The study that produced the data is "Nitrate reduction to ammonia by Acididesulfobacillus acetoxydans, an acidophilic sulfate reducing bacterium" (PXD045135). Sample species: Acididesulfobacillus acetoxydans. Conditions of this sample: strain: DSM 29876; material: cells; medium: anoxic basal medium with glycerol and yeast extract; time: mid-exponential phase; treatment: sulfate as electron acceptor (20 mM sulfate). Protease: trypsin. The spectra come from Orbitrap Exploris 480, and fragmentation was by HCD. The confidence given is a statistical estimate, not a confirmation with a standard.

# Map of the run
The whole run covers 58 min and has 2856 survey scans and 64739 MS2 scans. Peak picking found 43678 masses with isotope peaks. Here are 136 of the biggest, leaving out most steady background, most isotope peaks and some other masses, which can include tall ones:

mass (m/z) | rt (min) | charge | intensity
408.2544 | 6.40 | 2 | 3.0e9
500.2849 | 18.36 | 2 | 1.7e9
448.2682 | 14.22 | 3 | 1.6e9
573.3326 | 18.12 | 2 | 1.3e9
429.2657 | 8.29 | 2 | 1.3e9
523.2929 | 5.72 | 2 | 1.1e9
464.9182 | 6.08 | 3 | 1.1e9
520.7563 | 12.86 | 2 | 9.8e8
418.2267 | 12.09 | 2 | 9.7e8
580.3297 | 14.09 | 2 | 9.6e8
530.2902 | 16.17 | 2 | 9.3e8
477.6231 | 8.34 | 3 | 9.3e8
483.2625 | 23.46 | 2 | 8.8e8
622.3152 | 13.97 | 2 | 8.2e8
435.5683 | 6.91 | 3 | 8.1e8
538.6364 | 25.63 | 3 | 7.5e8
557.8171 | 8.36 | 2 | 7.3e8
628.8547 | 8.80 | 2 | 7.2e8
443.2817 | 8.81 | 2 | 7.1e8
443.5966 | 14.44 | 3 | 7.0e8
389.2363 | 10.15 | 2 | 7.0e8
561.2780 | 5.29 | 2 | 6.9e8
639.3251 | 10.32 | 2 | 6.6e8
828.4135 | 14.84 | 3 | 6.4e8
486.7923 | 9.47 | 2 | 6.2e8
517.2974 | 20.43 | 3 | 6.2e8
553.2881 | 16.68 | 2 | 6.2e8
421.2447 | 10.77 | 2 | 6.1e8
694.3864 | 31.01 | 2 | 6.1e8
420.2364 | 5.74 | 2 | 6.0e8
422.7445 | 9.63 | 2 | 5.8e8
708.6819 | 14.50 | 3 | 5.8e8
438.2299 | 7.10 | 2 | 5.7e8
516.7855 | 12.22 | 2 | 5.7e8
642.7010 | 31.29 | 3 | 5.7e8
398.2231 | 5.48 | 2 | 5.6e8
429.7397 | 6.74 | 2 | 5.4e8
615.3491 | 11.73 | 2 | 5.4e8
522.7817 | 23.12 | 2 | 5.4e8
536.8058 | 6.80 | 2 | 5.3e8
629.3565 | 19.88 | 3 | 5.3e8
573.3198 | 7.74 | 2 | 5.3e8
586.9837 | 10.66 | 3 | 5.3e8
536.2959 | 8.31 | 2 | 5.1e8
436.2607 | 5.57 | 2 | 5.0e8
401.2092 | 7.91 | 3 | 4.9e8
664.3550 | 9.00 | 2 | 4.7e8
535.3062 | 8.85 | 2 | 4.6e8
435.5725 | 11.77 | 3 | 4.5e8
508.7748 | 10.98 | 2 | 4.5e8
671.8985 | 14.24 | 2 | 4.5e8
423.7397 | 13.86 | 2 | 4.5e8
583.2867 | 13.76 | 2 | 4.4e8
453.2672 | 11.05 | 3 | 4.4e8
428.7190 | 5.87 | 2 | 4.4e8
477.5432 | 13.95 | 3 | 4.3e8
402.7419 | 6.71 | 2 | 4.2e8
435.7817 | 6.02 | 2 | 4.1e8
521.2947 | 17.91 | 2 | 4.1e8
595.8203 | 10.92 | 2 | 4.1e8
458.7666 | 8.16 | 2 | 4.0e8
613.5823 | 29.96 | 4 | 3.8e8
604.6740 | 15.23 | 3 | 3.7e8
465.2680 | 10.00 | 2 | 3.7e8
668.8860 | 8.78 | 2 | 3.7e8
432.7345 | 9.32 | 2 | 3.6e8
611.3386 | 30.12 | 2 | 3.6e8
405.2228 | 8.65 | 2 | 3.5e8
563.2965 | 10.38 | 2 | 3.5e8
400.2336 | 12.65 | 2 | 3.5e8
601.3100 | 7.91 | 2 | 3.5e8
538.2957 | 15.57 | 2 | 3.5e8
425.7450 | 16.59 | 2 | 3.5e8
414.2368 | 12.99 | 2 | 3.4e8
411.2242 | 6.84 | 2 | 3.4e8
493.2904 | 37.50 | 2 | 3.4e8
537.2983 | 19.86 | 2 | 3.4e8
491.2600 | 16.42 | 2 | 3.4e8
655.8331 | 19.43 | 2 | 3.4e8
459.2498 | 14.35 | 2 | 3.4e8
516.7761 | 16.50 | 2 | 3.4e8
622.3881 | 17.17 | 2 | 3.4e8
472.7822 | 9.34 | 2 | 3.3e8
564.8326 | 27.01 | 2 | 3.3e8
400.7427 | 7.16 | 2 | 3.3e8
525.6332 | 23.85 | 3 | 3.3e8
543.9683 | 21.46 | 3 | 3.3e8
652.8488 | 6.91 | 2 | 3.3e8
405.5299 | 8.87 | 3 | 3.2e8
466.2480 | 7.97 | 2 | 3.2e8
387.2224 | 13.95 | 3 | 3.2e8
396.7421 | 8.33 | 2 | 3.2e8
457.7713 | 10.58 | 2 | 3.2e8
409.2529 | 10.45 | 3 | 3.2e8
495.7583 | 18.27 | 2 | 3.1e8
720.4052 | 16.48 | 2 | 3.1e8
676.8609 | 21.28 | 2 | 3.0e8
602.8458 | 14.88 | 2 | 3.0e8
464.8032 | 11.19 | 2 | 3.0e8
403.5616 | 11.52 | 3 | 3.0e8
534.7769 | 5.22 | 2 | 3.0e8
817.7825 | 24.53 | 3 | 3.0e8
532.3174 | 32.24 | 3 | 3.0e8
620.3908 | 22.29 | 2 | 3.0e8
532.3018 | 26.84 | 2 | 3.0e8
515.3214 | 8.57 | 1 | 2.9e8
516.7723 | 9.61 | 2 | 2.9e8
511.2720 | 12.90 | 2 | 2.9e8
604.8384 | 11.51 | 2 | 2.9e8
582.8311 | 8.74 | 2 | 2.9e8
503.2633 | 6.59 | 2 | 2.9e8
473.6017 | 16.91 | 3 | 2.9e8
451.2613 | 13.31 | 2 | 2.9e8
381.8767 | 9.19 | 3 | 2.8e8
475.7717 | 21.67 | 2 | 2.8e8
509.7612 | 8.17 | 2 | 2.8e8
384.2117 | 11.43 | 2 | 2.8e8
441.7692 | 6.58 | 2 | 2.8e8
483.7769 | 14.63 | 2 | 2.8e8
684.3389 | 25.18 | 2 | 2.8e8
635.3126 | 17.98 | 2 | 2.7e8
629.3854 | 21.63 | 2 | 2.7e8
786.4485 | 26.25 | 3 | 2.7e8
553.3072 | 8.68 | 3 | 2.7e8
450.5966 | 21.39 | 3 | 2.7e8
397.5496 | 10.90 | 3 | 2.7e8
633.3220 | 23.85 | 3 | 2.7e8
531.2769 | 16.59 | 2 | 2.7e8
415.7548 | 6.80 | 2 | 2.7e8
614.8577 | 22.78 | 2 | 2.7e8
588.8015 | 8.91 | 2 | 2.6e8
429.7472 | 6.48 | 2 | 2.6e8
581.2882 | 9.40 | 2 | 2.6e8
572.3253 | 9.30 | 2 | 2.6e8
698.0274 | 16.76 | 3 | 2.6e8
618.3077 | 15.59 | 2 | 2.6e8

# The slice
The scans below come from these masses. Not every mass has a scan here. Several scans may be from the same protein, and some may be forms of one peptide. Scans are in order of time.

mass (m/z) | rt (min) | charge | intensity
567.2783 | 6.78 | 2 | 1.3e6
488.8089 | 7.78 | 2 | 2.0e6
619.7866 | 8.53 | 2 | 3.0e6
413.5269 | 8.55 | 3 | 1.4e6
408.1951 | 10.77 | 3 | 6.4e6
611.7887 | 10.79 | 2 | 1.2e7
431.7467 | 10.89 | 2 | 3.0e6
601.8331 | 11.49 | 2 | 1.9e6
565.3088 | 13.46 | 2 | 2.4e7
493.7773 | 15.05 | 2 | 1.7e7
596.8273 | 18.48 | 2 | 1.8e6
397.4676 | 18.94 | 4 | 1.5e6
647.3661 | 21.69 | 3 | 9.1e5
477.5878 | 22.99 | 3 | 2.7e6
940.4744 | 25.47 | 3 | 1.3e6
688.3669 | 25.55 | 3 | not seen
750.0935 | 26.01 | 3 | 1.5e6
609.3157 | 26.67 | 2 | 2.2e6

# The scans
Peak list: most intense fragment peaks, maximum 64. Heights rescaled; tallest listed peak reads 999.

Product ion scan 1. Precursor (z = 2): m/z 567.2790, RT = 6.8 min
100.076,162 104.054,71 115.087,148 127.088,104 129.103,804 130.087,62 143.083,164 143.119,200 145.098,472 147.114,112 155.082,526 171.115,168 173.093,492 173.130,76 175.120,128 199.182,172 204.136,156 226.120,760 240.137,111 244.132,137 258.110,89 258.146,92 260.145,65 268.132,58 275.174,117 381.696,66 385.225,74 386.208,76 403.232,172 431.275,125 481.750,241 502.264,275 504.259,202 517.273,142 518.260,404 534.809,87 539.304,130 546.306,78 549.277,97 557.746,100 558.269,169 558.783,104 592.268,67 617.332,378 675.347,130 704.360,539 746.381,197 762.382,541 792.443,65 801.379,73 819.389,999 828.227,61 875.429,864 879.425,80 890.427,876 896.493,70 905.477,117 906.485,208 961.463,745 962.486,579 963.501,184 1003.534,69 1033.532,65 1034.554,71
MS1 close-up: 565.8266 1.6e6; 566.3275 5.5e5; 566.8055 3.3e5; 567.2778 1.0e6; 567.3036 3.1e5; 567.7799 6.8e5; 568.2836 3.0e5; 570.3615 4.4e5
Peaks accounted for:
- 147.11: y1 +K
- 204.14: y2 +G
- 275.17: y3 +A
- 403.23: y4 +Q
- 518.26: y5 +D
- 617.33: y6 +V
- 704.36: y7 +S
- 819.39: y8 +D
- 890.43: y9 +A
- 961.46: y10 +A
- 173.09: b2 +AT
- 244.13: b3 +A
- 129.10: y1-H2O
- 130.09: y1-NH3
- 258.15: y3-NH3
- 385.23: y4-H2O
- 386.21: y4-NH3
- 801.38: y8-H2O
- 155.08: b2-H2O
- 226.12: b3-H2O
- 145.10: a2
- 558.27: precursor-H2O²⁺
- 115.09: internal-AA-CO
- 143.08: internal-AA
- 258.11: internal-AAD
Candidate: ATAADSVDQAGK - 0.99
Source protein: Capsular polysaccharide biosynthesis protein (DEACI_2067, A0A8S0X1I8)

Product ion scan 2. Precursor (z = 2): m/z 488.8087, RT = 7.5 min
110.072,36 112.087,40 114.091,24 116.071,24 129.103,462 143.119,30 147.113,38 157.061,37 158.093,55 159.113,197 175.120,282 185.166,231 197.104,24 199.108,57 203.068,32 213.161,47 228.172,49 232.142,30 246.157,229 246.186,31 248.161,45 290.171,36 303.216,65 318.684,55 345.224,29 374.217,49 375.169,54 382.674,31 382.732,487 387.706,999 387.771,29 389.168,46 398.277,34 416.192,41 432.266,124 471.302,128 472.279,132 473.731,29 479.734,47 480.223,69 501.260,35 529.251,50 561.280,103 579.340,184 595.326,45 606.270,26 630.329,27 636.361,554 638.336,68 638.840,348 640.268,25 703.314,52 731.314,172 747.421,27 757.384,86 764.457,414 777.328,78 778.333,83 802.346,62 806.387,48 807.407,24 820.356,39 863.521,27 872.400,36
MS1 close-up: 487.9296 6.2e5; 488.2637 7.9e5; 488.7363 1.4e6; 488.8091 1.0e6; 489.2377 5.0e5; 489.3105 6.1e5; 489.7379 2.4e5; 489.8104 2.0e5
Peaks accounted for:
- 175.12: y1 +R
- 232.14: y2 +G
- 345.22: y3 +I
- 579.34: y5 +PH
- 290.17: y5²⁺
- 636.36: y6 +G
- 318.68: y6²⁺
- 764.46: y7 +K
- 382.73: y7²⁺
- 863.52: y8 +V
- 432.27: y8²⁺
- 213.16: b2 +LV
- 398.28: b4 +KG
- 158.09: y1-NH3
- 374.22: y7-NH3²⁺
- 185.17: a2
- 110.07: Imm-H
- 112.09: Imm-R-NH3
Candidate: LVKGPHIGR - 0.99
Source protein: Bacterial transferase hexapeptide (Six repeats) (DEACI_0261, A0A8S0Y1M0)

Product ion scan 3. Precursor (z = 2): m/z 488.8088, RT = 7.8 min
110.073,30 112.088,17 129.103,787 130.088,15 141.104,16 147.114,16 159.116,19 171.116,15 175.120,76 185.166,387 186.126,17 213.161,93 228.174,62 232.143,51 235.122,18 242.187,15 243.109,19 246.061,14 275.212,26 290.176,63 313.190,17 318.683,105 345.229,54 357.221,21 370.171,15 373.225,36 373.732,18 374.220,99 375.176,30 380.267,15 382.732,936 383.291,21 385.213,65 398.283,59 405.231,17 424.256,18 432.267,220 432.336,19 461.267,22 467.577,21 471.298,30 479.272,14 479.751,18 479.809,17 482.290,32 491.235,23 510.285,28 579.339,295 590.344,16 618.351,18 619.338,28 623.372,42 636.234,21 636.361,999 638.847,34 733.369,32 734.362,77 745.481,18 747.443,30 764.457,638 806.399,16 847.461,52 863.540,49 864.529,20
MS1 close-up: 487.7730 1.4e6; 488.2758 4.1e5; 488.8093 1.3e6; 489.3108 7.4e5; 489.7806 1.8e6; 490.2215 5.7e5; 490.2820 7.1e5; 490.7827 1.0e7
Same precursor as scan 2 and at about the same time. Recurring here: that scan's y5, y5²⁺, y6, y6²⁺, y7, y7²⁺, y8 and y8²⁺.
Peaks accounted for:
- 175.12: y1 +R
- 232.14: y2 +G
- 345.23: y3 +I
- 482.29: y4 +H
- 579.34: y5 +P
- 290.18: y5²⁺
- 636.36: y6 +G
- 318.68: y6²⁺
- 764.46: y7 +K
- 382.73: y7²⁺
- 863.54: y8 +V
- 432.27: y8²⁺
- 213.16: b2 +LV
- 398.28: b4 +KG
- 745.48: b7 +PHI
- 619.34: y6-NH3
- 747.44: y7-NH3
- 374.22: y7-NH3²⁺
- 380.27: b4-H2O
- 185.17: a2
- 479.81: precursor-H2O²⁺
- 171.12: internal-IG
- 186.13: internal-KG
- 228.17: internal-VK
- 235.12: internal-PH
- 110.07: Imm-H
- 112.09: Imm-R-NH3
Candidate: LVKGPHIGR - 0.99
Source protein: Bacterial transferase hexapeptide (Six repeats) (DEACI_0261, A0A8S0Y1M0)

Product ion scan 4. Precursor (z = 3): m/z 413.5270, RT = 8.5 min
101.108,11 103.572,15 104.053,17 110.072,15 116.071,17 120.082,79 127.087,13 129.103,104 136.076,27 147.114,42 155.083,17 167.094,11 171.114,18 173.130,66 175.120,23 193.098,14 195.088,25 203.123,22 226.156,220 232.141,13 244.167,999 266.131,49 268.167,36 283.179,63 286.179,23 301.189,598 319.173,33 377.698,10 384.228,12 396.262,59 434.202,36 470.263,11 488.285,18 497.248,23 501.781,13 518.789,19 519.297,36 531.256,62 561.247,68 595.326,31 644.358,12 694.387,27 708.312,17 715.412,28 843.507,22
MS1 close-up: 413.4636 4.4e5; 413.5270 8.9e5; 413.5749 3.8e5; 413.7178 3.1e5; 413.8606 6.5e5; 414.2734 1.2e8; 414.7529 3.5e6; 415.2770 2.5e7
Peaks accounted for:
- 175.12: y1 +R
- 319.17: y3 +GS
- 434.20: y4 +D
- 531.26: y5 +P
- 266.13: y5²⁺
- 561.25: b5
- 708.31: b6 +F
- 497.25: b5-CH4SO
- 104.05: Imm-M
- 120.08: Imm-F
Candidate: M[Oxidation]RAGEFPDGSR - 0.90
Source protein: Glutamine--tRNA ligase (glnS, A0A8S0VX68)

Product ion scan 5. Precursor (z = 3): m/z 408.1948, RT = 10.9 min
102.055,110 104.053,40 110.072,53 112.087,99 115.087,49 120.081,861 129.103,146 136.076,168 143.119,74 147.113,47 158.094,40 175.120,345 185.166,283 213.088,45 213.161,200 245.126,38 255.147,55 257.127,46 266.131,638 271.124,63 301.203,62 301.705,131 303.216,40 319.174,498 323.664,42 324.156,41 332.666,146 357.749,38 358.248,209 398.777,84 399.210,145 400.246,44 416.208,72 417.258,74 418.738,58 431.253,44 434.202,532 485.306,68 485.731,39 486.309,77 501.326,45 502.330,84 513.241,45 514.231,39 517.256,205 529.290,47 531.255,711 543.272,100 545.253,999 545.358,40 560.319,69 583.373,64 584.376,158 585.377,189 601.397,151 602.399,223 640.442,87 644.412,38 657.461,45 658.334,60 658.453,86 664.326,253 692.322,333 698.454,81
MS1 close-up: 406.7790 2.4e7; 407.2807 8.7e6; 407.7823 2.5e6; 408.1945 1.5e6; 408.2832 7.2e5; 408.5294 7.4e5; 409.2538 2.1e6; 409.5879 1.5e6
Against scan 4, the neutral mass is about 16.00 Da lighter. Shared peaks include that scan's y1, y3, y4, y5 and y5²⁺. Shifted by that mass: that scan's b5 to 545.25, b6 to 692.32.
Peaks accounted for:
- 175.12: y1 +R
- 319.17: y3 +GS
- 434.20: y4 +D
- 531.26: y5 +P
- 266.13: y5²⁺
- 416.21: b4
- 545.25: b5 +E
- 692.32: b6 +F
- 158.09: y1-NH3
- 245.13: y2-NH3
- 513.24: y5-H2O
- 514.23: y5-NH3
- 257.13: y5-H2O²⁺
- 271.12: b2-NH3
- 517.26: a5
- 664.33: a6
- 213.09: internal-PD
- 102.06: Imm-E
- 104.05: Imm-M
- 112.09: Imm-R-NH3
- 120.08: Imm-F
Candidate: MRAGEFPDGSR - 0.99
Source protein: Glutamine--tRNA ligase (glnS, A0A8S0VX68)

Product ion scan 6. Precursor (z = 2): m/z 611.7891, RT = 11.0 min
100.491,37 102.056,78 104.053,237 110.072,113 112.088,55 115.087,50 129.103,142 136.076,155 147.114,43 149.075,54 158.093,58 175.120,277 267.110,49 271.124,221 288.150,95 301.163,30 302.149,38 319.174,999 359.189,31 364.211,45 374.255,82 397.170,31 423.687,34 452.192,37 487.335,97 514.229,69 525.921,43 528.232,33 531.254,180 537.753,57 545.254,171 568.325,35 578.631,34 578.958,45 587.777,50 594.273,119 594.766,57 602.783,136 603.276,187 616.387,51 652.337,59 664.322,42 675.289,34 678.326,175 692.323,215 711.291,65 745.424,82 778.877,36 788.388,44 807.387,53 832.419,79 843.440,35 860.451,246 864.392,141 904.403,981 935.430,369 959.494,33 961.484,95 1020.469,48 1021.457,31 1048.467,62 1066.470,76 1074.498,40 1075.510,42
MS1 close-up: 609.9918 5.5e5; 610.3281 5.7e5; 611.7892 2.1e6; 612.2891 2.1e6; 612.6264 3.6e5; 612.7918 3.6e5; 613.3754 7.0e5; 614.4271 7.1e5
Same neutral mass as scan 5, at another charge and at about the same time. Shared peaks include that scan's b5, b6, y1, y3 and y5.
Peaks accounted for:
- 175.12: y1 +R
- 319.17: y3 +GS
- 531.25: y5 +PD
- 678.33: y6 +F
- 864.39: y8 +GE
- 935.43: y9 +A
- 288.15: b2 +MR
- 359.19: b3 +A
- 545.25: b5 +GE
- 692.32: b6 +F
- 904.40: b8 +PD
- 1048.47: b10 +GS
- 158.09: y1-NH3
- 301.16: y3-H2O
- 302.15: y3-NH3
- 514.23: y5-NH3
- 1074.50: y10-NH3
- 537.75: y10-NH3²⁺
- 271.12: b2-NH3
- 528.23: b5-NH3
- 1020.47: a10
- 602.78: precursor-H2O²⁺
- 603.28: precursor-NH3²⁺
- 102.06: Imm-E
- 104.05: Imm-M
- 112.09: Imm-R-NH3
- 1075.51: y10-NH3 13C
Candidate: MRAGEFPDGSR - 0.99
Source protein: Glutamine--tRNA ligase (glnS, A0A8S0VX68)
Further peaks fit a co-eluting peptide: MQHEANYTDEELAKR, 3+, precursor 612.29. Ions: y3 374.26, b3 397.17, y4 487.34, b6 711.29, y6 745.42, y7 860.45

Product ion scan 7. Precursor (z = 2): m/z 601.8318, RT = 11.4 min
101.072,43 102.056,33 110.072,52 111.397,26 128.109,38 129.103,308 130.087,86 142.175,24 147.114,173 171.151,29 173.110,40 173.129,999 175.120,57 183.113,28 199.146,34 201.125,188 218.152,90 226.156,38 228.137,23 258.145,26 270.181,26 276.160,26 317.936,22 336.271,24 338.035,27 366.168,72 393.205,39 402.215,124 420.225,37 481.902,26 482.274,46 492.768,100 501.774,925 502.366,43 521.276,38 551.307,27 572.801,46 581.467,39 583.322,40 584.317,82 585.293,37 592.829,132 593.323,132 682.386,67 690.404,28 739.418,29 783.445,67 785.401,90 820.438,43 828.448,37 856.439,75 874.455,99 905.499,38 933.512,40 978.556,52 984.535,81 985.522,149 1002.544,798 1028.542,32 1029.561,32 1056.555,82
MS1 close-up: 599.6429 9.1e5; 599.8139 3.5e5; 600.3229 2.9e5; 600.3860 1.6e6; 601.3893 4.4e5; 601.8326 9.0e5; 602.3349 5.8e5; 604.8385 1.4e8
Peaks accounted for:
- 147.11: y1 +K
- 218.15: y2 +A
- 420.23: y3 +W[Oxidation]
- 521.28: y4 +T
- 905.50: y7 +LRD
- 1002.54: y8 +P
- 501.77: y8²⁺
- 551.31: y9²⁺ +V
- 201.13: b2 +TV
- 682.39: b6
- 783.45: b7 +T
- 985.52: b8 +W[Oxidation]
- 1056.56: b9 +A
- 129.10: y1-H2O
- 130.09: y1-NH3
- 402.22: y3-H2O
- 984.54: y8-H2O
- 492.77: y8-H2O²⁺
- 183.11: b2-H2O
- 173.13: a2
- 270.18: a3
- 592.83: precursor-H2O²⁺
- 593.32: precursor-NH3²⁺
- 482.27: internal-PLRD
- 583.32: internal-PLRDT
- 785.40: internal-PLRDTW[Oxidation]
Candidate: TVPLRDTW[Oxidation]AK - 0.90
Source protein: Glutamine--tRNA ligase (glnS, A0A8S0VX68)

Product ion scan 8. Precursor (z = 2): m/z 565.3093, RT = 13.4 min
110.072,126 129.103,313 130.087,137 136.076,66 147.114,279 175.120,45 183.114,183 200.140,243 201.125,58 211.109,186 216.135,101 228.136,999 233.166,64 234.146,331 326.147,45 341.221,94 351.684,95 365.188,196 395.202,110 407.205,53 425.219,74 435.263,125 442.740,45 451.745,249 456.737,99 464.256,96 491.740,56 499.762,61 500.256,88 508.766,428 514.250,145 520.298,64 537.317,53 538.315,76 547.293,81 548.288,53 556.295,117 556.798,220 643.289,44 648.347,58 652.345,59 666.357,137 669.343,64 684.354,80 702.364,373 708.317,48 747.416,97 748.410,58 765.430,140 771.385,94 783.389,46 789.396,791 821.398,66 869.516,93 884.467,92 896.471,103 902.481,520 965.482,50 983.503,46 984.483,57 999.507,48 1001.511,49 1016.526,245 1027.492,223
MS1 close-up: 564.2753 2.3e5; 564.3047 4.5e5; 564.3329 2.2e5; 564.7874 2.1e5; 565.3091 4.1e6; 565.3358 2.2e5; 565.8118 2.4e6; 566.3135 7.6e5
Peaks accounted for:
- 147.11: y1 +K
- 234.15: y2 +S
- 365.19: y3 +M
- 464.26: y4 +V
- 702.36: y6 +HT
- 351.68: y6²⁺
- 789.40: y7 +S
- 395.20: y7²⁺
- 902.48: y8 +L
- 451.75: y8²⁺
- 1016.53: y9 +N
- 508.77: y9²⁺
- 228.14: b2 +LN
- 341.22: b3 +L
- 666.36: b6 +SHT
- 765.43: b7 +V
- 896.47: b8 +M
- 983.50: b9 +S
- 129.10: y1-H2O
- 130.09: y1-NH3
- 216.14: y2-H2O
- 684.35: y6-H2O
- 771.39: y7-H2O
- 884.47: y8-H2O
- 442.74: y8-H2O²⁺
- 999.51: y9-NH3
- 499.76: y9-H2O²⁺
- 500.26: y9-NH3²⁺
- 211.11: b2-NH3
- 548.29: b5-NH3
- 648.35: b6-H2O
- 747.42: b7-H2O
- 748.41: b7-NH3
- 200.14: a2
- 556.80: precursor-NH3²⁺
- 183.11: internal-LS-H2O
- 201.13: internal-LS
- 326.15: internal-SHT
- 425.22: internal-SHTV
- 110.07: Imm-H
Candidate: LNLSHTVMSK - 0.99
Source protein: Glutamine--tRNA ligase (glnS, A0A8S0VX68)

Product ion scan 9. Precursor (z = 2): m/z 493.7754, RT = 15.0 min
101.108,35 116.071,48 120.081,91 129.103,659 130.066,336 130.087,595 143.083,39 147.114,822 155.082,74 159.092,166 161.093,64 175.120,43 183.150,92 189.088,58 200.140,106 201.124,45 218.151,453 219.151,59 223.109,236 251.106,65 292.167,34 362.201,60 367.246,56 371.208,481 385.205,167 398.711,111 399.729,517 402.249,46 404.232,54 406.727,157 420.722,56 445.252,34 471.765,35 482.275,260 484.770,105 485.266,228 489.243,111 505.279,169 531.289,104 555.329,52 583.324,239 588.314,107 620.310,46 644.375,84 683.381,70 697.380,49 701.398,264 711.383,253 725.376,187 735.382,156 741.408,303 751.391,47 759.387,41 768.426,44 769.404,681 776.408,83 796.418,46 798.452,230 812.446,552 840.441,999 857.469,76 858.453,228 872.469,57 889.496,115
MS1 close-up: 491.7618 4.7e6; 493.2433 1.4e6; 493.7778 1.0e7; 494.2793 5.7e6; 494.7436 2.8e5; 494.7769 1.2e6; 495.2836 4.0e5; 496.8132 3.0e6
Against scan 7, this peptide measures about 216.11 Da lighter. Recurring here: scan 7's y1 and y2. Moved by the same mass: that scan's b8 to 769.40 (b6 here), b9 to 840.44 (b7 here).
Peaks accounted for:
- 147.11: y1 +K
- 218.15: y2 +A
- 404.23: y3 +W
- 505.28: y4 +T
- 620.31: y5 +D
- 776.41: y6 +R
- 889.50: y7 +L
- 445.25: y7²⁺
- 367.25: b3 +PLR
- 482.28: b4 +D
- 583.32: b5 +T
- 292.17: b5²⁺
- 769.40: b6 +W
- 385.21: b6²⁺
- 840.44: b7 +A
- 420.72: b7²⁺
- 129.10: y1-H2O
- 130.09: y1-NH3
- 200.14: y2-H2O
- 201.12: y2-NH3
- 759.39: y6-NH3
- 872.47: y7-NH3
- 751.39: b6-H2O
- 183.15: a2
- 555.33: a5
- 741.41: a6
- 812.45: a7
- 484.77: precursor-H2O²⁺
- 485.27: precursor-NH3²⁺
- 101.11: Imm-K
- 159.09: Imm-W
Candidate: PLRDTWAK - 0.99
Source protein: Glutamine--tRNA ligase (glnS, A0A8S0VX68)

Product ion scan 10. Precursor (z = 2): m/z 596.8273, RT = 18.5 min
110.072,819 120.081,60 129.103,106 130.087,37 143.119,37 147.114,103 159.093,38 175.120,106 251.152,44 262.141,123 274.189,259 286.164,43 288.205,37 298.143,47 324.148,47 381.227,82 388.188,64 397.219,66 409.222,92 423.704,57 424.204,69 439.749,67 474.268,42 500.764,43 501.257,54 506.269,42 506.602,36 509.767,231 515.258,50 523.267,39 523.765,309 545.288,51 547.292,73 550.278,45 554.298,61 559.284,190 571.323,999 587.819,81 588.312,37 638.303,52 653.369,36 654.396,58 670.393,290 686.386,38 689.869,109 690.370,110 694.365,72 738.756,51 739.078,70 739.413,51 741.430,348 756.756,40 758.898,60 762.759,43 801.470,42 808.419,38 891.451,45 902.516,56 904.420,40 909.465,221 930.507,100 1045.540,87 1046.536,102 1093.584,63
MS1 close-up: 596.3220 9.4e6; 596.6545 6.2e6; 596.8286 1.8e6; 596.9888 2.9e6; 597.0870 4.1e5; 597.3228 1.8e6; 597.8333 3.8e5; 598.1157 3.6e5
Peaks accounted for:
- 175.12: y1 +R
- 274.19: y2 +V
- 474.27: y4 +AE
- 571.32: y5 +P
- 670.39: y6 +V
- 741.43: y7 +A
- 439.75: y8²⁺ +H
- 1093.58: y11 +SAG
- 547.29: y11²⁺
- 523.27: b6
- 554.30: y5-NH3
- 653.37: y6-NH3
- 500.76: b11-H2O²⁺
- 587.82: precursor-H2O²⁺
- 588.31: precursor-NH3²⁺
- 298.14: internal-PAE
- 110.07: Imm-H
Candidate: VSAGHAVPAEVR - 0.99
Source protein: Glutamine--tRNA ligase (glnS, A0A8S0VX68)

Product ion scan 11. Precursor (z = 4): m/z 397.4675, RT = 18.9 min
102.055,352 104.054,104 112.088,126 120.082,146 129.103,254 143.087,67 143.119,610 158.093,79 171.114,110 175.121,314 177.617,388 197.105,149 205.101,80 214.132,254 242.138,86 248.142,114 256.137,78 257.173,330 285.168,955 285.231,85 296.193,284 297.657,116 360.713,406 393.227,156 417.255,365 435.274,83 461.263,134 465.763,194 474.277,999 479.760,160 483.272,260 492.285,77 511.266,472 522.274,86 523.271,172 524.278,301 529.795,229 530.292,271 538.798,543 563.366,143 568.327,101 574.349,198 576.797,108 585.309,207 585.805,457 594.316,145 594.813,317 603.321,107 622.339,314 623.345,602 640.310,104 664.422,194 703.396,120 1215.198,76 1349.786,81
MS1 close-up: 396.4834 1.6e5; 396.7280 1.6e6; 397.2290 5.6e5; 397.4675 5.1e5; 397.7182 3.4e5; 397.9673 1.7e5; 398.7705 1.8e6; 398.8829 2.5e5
Peaks accounted for:
- 175.12: y1 +R
- 296.19: y4²⁺ +LFR
- 360.71: y5²⁺ +E
- 417.26: y6²⁺ +L
- 474.28: y7²⁺ +N
- 538.80: y8²⁺ +E
- 603.32: y9²⁺ +E
- 214.13: b2 +GR
- 285.17: b3 +A
- 143.09: b3²⁺
- 511.27: b5 +PE
- 256.14: b5²⁺
- 640.31: b6 +E
- 158.09: y1-NH3
- 461.26: y3-NH3
- 574.35: y4-NH3
- 703.40: y5-NH3
- 465.76: y7-NH3²⁺
- 529.80: y8-H2O²⁺
- 530.29: y8-NH3²⁺
- 594.32: y9-H2O²⁺
- 594.81: y9-NH3²⁺
- 197.11: b2-NH3
- 257.17: a3
- 483.27: a5
- 102.06: Imm-E
- 112.09: Imm-R-NH3
- 120.08: Imm-F
Candidate: GRAPEENLELFRR - 0.99
Source protein: Glutamine--tRNA ligase (glnS, A0A8S0VX68)

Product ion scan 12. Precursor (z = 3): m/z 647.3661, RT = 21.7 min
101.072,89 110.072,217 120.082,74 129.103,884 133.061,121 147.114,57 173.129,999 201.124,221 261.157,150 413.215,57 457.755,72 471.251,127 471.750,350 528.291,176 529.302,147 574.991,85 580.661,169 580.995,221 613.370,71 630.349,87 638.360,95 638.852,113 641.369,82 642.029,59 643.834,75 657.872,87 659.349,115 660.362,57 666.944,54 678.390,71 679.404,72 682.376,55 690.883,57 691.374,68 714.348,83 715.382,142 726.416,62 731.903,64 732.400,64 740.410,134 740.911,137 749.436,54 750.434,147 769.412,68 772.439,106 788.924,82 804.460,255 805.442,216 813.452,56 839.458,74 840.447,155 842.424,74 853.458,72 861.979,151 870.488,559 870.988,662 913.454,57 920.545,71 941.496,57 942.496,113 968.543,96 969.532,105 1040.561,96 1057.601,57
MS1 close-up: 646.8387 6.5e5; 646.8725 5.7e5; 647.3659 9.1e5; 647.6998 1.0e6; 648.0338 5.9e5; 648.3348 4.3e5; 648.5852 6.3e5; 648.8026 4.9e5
Peaks accounted for:
- 133.06: y1 +N
- 261.16: y2 +K
- 659.35: y6
- 772.44: y7 +I
- 870.49: y15²⁺
- 580.66: y15³⁺
- 201.12: b2 +TV
- 969.53: b8
- 1040.56: b9 +A
- 641.37: b11²⁺ +KI
- 813.45: y14-NH3²⁺
- 861.98: y15-NH3²⁺
- 173.13: a2
- 413.22: internal-INQG
- 101.07: Imm-Q
- 581.00: y15³⁺ 13C
- 870.99: y15²⁺ 13C
Candidate: TVPLRDTWAKINQGVKN - 0.99
Source protein: Glutamine--tRNA ligase (glnS, A0A8S0VX68)
Further peaks fit a co-eluting peptide: IREEGEQATFDTGVHGLHPELVR, 4+, precursor 648.33. Ions: y5 613.37, b6 714.35, y6 750.43, y9 1057.60

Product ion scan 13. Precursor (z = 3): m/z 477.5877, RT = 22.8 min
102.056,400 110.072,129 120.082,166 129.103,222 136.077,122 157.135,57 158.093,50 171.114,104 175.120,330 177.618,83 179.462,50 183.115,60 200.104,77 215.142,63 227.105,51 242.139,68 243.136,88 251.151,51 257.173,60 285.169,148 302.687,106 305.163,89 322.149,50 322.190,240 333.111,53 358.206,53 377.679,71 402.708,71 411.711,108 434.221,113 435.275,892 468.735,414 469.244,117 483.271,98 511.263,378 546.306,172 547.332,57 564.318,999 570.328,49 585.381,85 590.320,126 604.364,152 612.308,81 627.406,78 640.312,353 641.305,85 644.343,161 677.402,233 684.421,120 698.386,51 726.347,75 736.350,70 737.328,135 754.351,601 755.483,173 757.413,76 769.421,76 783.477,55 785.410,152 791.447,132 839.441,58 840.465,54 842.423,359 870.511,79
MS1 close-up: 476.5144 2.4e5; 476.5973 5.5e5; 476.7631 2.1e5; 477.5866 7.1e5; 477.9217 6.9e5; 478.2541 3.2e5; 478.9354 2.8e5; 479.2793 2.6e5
Against scan 11, the neutral mass is about 156.10 Da lighter. The peaks in common include scan 11's b3, b5, b6 and y1.
Peaks accounted for:
- 175.12: y1 +R
- 322.19: y2 +F
- 435.28: y3 +L
- 564.32: y4 +E
- 677.40: y5 +L
- 791.45: y6 +N
- 285.17: b3 +GRA
- 511.26: b5 +PE
- 640.31: b6 +E
- 754.35: b7 +N
- 377.68: b7²⁺
- 434.22: b8²⁺ +L
- 158.09: y1-NH3
- 305.16: y2-NH3
- 546.31: y4-H2O
- 736.35: b7-H2O
- 737.33: b7-NH3
- 257.17: a3
- 483.27: a5
- 215.14: internal-LE-CO
- 227.11: internal-PE
- 243.14: internal-LE
- 102.06: Imm-E
- 120.08: Imm-F
Candidate: GRAPEENLELFR - 0.99
Source protein: Glutamine--tRNA ligase (glnS, A0A8S0VX68)

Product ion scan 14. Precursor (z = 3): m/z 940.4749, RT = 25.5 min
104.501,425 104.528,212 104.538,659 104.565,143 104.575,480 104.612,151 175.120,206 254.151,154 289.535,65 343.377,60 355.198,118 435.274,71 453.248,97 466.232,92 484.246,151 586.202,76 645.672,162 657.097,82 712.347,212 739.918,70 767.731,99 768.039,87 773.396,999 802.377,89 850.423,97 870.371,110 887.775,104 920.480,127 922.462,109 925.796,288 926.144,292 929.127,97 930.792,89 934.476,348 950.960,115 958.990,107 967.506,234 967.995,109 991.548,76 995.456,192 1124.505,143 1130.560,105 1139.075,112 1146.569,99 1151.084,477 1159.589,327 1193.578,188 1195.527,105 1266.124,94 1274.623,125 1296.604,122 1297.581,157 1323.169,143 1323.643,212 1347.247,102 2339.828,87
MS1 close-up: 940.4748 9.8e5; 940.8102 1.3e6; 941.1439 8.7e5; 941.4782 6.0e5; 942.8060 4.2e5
Peaks accounted for:
- 175.12: y1 +R
- 435.27: y3 +LF
- 920.48: y7
- 1146.57: y9 +PE
- 967.51: y16²⁺
- 1159.59: y20²⁺
- 1274.62: y22²⁺ +TE
- 1323.17: b24²⁺
- 958.99: y16-NH3²⁺
- 1151.08: y20-NH3²⁺
- 1266.12: y22-NH3²⁺
- 254.15: b3-H2O
- 355.20: b4-H2O
- 484.25: b5-H2O
- 934.48: precursor-H2O³⁺
Candidate: GTLTEPGTESPYRGRAPEENLELFR - 0.90
Source protein: Glutamine--tRNA ligase (glnS, A0A8S0VX68)

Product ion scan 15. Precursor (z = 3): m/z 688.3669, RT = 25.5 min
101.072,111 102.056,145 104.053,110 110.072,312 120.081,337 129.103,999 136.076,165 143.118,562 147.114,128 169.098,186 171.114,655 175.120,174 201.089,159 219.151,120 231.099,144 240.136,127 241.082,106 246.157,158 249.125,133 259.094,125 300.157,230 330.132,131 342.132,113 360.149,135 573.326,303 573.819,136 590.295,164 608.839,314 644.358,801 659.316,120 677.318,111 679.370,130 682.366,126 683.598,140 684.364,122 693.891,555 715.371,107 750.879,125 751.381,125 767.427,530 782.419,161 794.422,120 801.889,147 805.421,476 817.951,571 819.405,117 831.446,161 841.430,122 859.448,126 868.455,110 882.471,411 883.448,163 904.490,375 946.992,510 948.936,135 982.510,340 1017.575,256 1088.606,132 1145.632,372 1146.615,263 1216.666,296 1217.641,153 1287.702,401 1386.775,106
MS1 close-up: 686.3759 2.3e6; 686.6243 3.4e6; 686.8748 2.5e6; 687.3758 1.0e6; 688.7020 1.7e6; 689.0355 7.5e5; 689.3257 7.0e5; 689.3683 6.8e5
Peaks accounted for:
- 175.12: y1 +R
- 246.16: y2 +A
- 590.30: y5 +NTE
- 805.42: y7 +SK
- 904.49: y8 +V
- 1017.58: y9 +L
- 1088.61: y10 +A
- 1145.63: y11 +G
- 573.33: y11²⁺
- 1216.67: y12 +A
- 608.84: y12²⁺
- 1287.70: y13 +A
- 644.36: y13²⁺
- 1386.78: y14 +V
- 693.89: y14²⁺
- 767.43: y15²⁺ +F
- 817.95: y16²⁺ +T
- 882.47: y17²⁺ +E
- 946.99: y18²⁺ +E
- 982.51: y19²⁺ +A
- 171.11: b2 +VA
- 300.16: b3 +E
- 677.32: b6 +ETF
- 794.42: b16²⁺
- 143.12: a2
- 682.37: precursor-H2O³⁺
- 201.09: internal-AE
- 231.10: internal-ET
- 241.08: internal-EE-H2O
- 249.13: internal-TF
- 259.09: internal-EE
- 330.13: internal-AEE
- 102.06: Imm-E
- 120.08: Imm-F
Candidate: VAEETFVAAGALVSKNTEAR - 0.99
Source protein: Bacterial transferase hexapeptide (Six repeats) (DEACI_0261, A0A8S0Y1M0)

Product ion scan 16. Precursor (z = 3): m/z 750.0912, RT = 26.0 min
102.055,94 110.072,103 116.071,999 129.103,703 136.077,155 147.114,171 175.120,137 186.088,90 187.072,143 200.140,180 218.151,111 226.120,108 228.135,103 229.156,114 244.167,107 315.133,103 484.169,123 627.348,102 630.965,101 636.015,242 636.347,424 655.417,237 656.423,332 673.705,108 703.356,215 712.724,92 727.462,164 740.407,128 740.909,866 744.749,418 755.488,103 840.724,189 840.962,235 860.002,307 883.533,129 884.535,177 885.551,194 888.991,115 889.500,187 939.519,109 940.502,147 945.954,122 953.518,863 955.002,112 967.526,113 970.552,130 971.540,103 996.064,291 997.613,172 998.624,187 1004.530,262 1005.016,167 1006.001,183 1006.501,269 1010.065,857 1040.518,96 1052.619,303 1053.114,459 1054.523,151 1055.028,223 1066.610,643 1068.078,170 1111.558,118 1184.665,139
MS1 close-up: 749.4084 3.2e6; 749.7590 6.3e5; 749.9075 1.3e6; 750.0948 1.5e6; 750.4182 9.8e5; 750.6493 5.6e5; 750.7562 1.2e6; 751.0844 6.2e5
Peaks accounted for:
- 116.07: y1 +P
- 229.16: y2 +L
- 970.55: b9
- 888.99: b16²⁺
- 953.52: b17²⁺ +E
- 1010.07: b18²⁺ +L
- 1066.61: b19²⁺ +L
- 1004.53: y9-H2O
- 102.06: Imm-E
Candidate: VVKGFPARDVRPVPEEELLP as its M+1 isotope - 0.65
Source protein: Bacterial transferase hexapeptide (Six repeats) (DEACI_0261, A0A8S0Y1M0), if the peptide is right

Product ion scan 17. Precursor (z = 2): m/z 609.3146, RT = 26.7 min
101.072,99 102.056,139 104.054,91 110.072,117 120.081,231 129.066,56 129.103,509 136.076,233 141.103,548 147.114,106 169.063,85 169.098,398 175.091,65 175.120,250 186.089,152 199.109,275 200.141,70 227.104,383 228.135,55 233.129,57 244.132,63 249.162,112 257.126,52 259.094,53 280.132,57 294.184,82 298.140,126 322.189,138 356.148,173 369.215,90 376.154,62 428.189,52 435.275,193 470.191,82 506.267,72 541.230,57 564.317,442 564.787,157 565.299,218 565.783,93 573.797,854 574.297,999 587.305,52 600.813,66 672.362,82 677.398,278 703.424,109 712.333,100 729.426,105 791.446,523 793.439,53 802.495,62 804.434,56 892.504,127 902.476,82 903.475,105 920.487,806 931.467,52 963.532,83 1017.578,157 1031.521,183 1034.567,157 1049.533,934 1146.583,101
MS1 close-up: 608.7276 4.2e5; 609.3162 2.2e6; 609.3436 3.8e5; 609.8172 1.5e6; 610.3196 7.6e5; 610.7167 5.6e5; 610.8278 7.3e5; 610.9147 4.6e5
Relative to scan 13, this peptide measures about 213.13 Da lighter. Recurring here: scan 13's y1, y2, y3, y4, y5 and y6. Moved by the same mass: that scan's b5 to 298.14 (b3 here), b7 to 541.23 (b5 here).
Peaks accounted for:
- 175.12: y1 +R
- 322.19: y2 +F
- 435.28: y3 +L
- 564.32: y4 +E
- 677.40: y5 +L
- 791.45: y6 +N
- 920.49: y7 +E
- 1049.53: y8 +E
- 1146.58: y9 +P
- 573.80: y9²⁺
- 169.10: b2 +AP
- 298.14: b3 +E
- 541.23: b5 +EN
- 902.48: y7-H2O
- 1031.52: y8-H2O
- 564.79: y9-H2O²⁺
- 280.13: b3-H2O
- 141.10: a2
- 199.11: internal-PE-CO
- 200.14: internal-NL-CO
- 227.10: internal-PE
- 228.14: internal-NL
- 259.09: internal-EE
- 356.15: internal-PEE
- 470.19: internal-PEEN
- 102.06: Imm-E
- 120.08: Imm-F
- 574.30: y9²⁺ 13C
Candidate: APEENLELFR - 0.99
Source protein: Glutamine--tRNA ligase (glnS, A0A8S0VX68)

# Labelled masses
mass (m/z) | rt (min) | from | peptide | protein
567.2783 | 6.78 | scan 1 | ATAADSVDQAGK | Capsular polysaccharide biosynthesis protein (A0A8S0X1I8)
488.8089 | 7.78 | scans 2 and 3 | LVKGPHIGR | Bacterial transferase hexapeptide (Six repeats) (A0A8S0Y1M0)
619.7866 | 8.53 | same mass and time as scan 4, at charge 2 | M[Oxidation]RAGEFPDGSR | glnS
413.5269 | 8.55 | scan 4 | M[Oxidation]RAGEFPDGSR | glnS
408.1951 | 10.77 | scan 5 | MRAGEFPDGSR | glnS
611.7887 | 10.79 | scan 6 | MRAGEFPDGSR | glnS
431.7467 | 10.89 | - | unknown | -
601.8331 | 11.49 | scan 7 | TVPLRDTW[Oxidation]AK | glnS
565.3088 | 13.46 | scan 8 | LNLSHTVMSK | glnS
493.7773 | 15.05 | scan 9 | PLRDTWAK | glnS
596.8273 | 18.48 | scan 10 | VSAGHAVPAEVR | glnS
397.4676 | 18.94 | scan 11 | GRAPEENLELFRR | glnS
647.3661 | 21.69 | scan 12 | TVPLRDTWAKINQGVKN | glnS
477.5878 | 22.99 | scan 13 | GRAPEENLELFR | glnS
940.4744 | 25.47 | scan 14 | GTLTEPGTESPYRGRAPEENLELFR | glnS
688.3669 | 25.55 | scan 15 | VAEETFVAAGALVSKNTEAR | Bacterial transferase hexapeptide (Six repeats) (A0A8S0Y1M0)
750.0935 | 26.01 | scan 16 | VVKGFPARDVRPVPEEELLP as its M+1 isotope (uncertain) | Bacterial transferase hexapeptide (Six repeats) (A0A8S0Y1M0), if the peptide is right
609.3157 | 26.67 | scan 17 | APEENLELFR | glnS

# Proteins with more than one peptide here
- Scans 2, 3 and 15: 2 peptides of Bacterial transferase hexapeptide (Six repeats) (DEACI_0261, A0A8S0Y1M0). These scans cover residues 308-316 and 332-351 of its 372 residues. Scan 16 may belong here too.
- Scans 4, 5, 6, 7, 8, 9, 10, 11, 12, 13, 14 and 17: 10 peptides of Glutamine--tRNA ligase (glnS, A0A8S0VX68). These scans cover residues 144-180, 271-280, 471-482 and 557-573 of its 573 residues.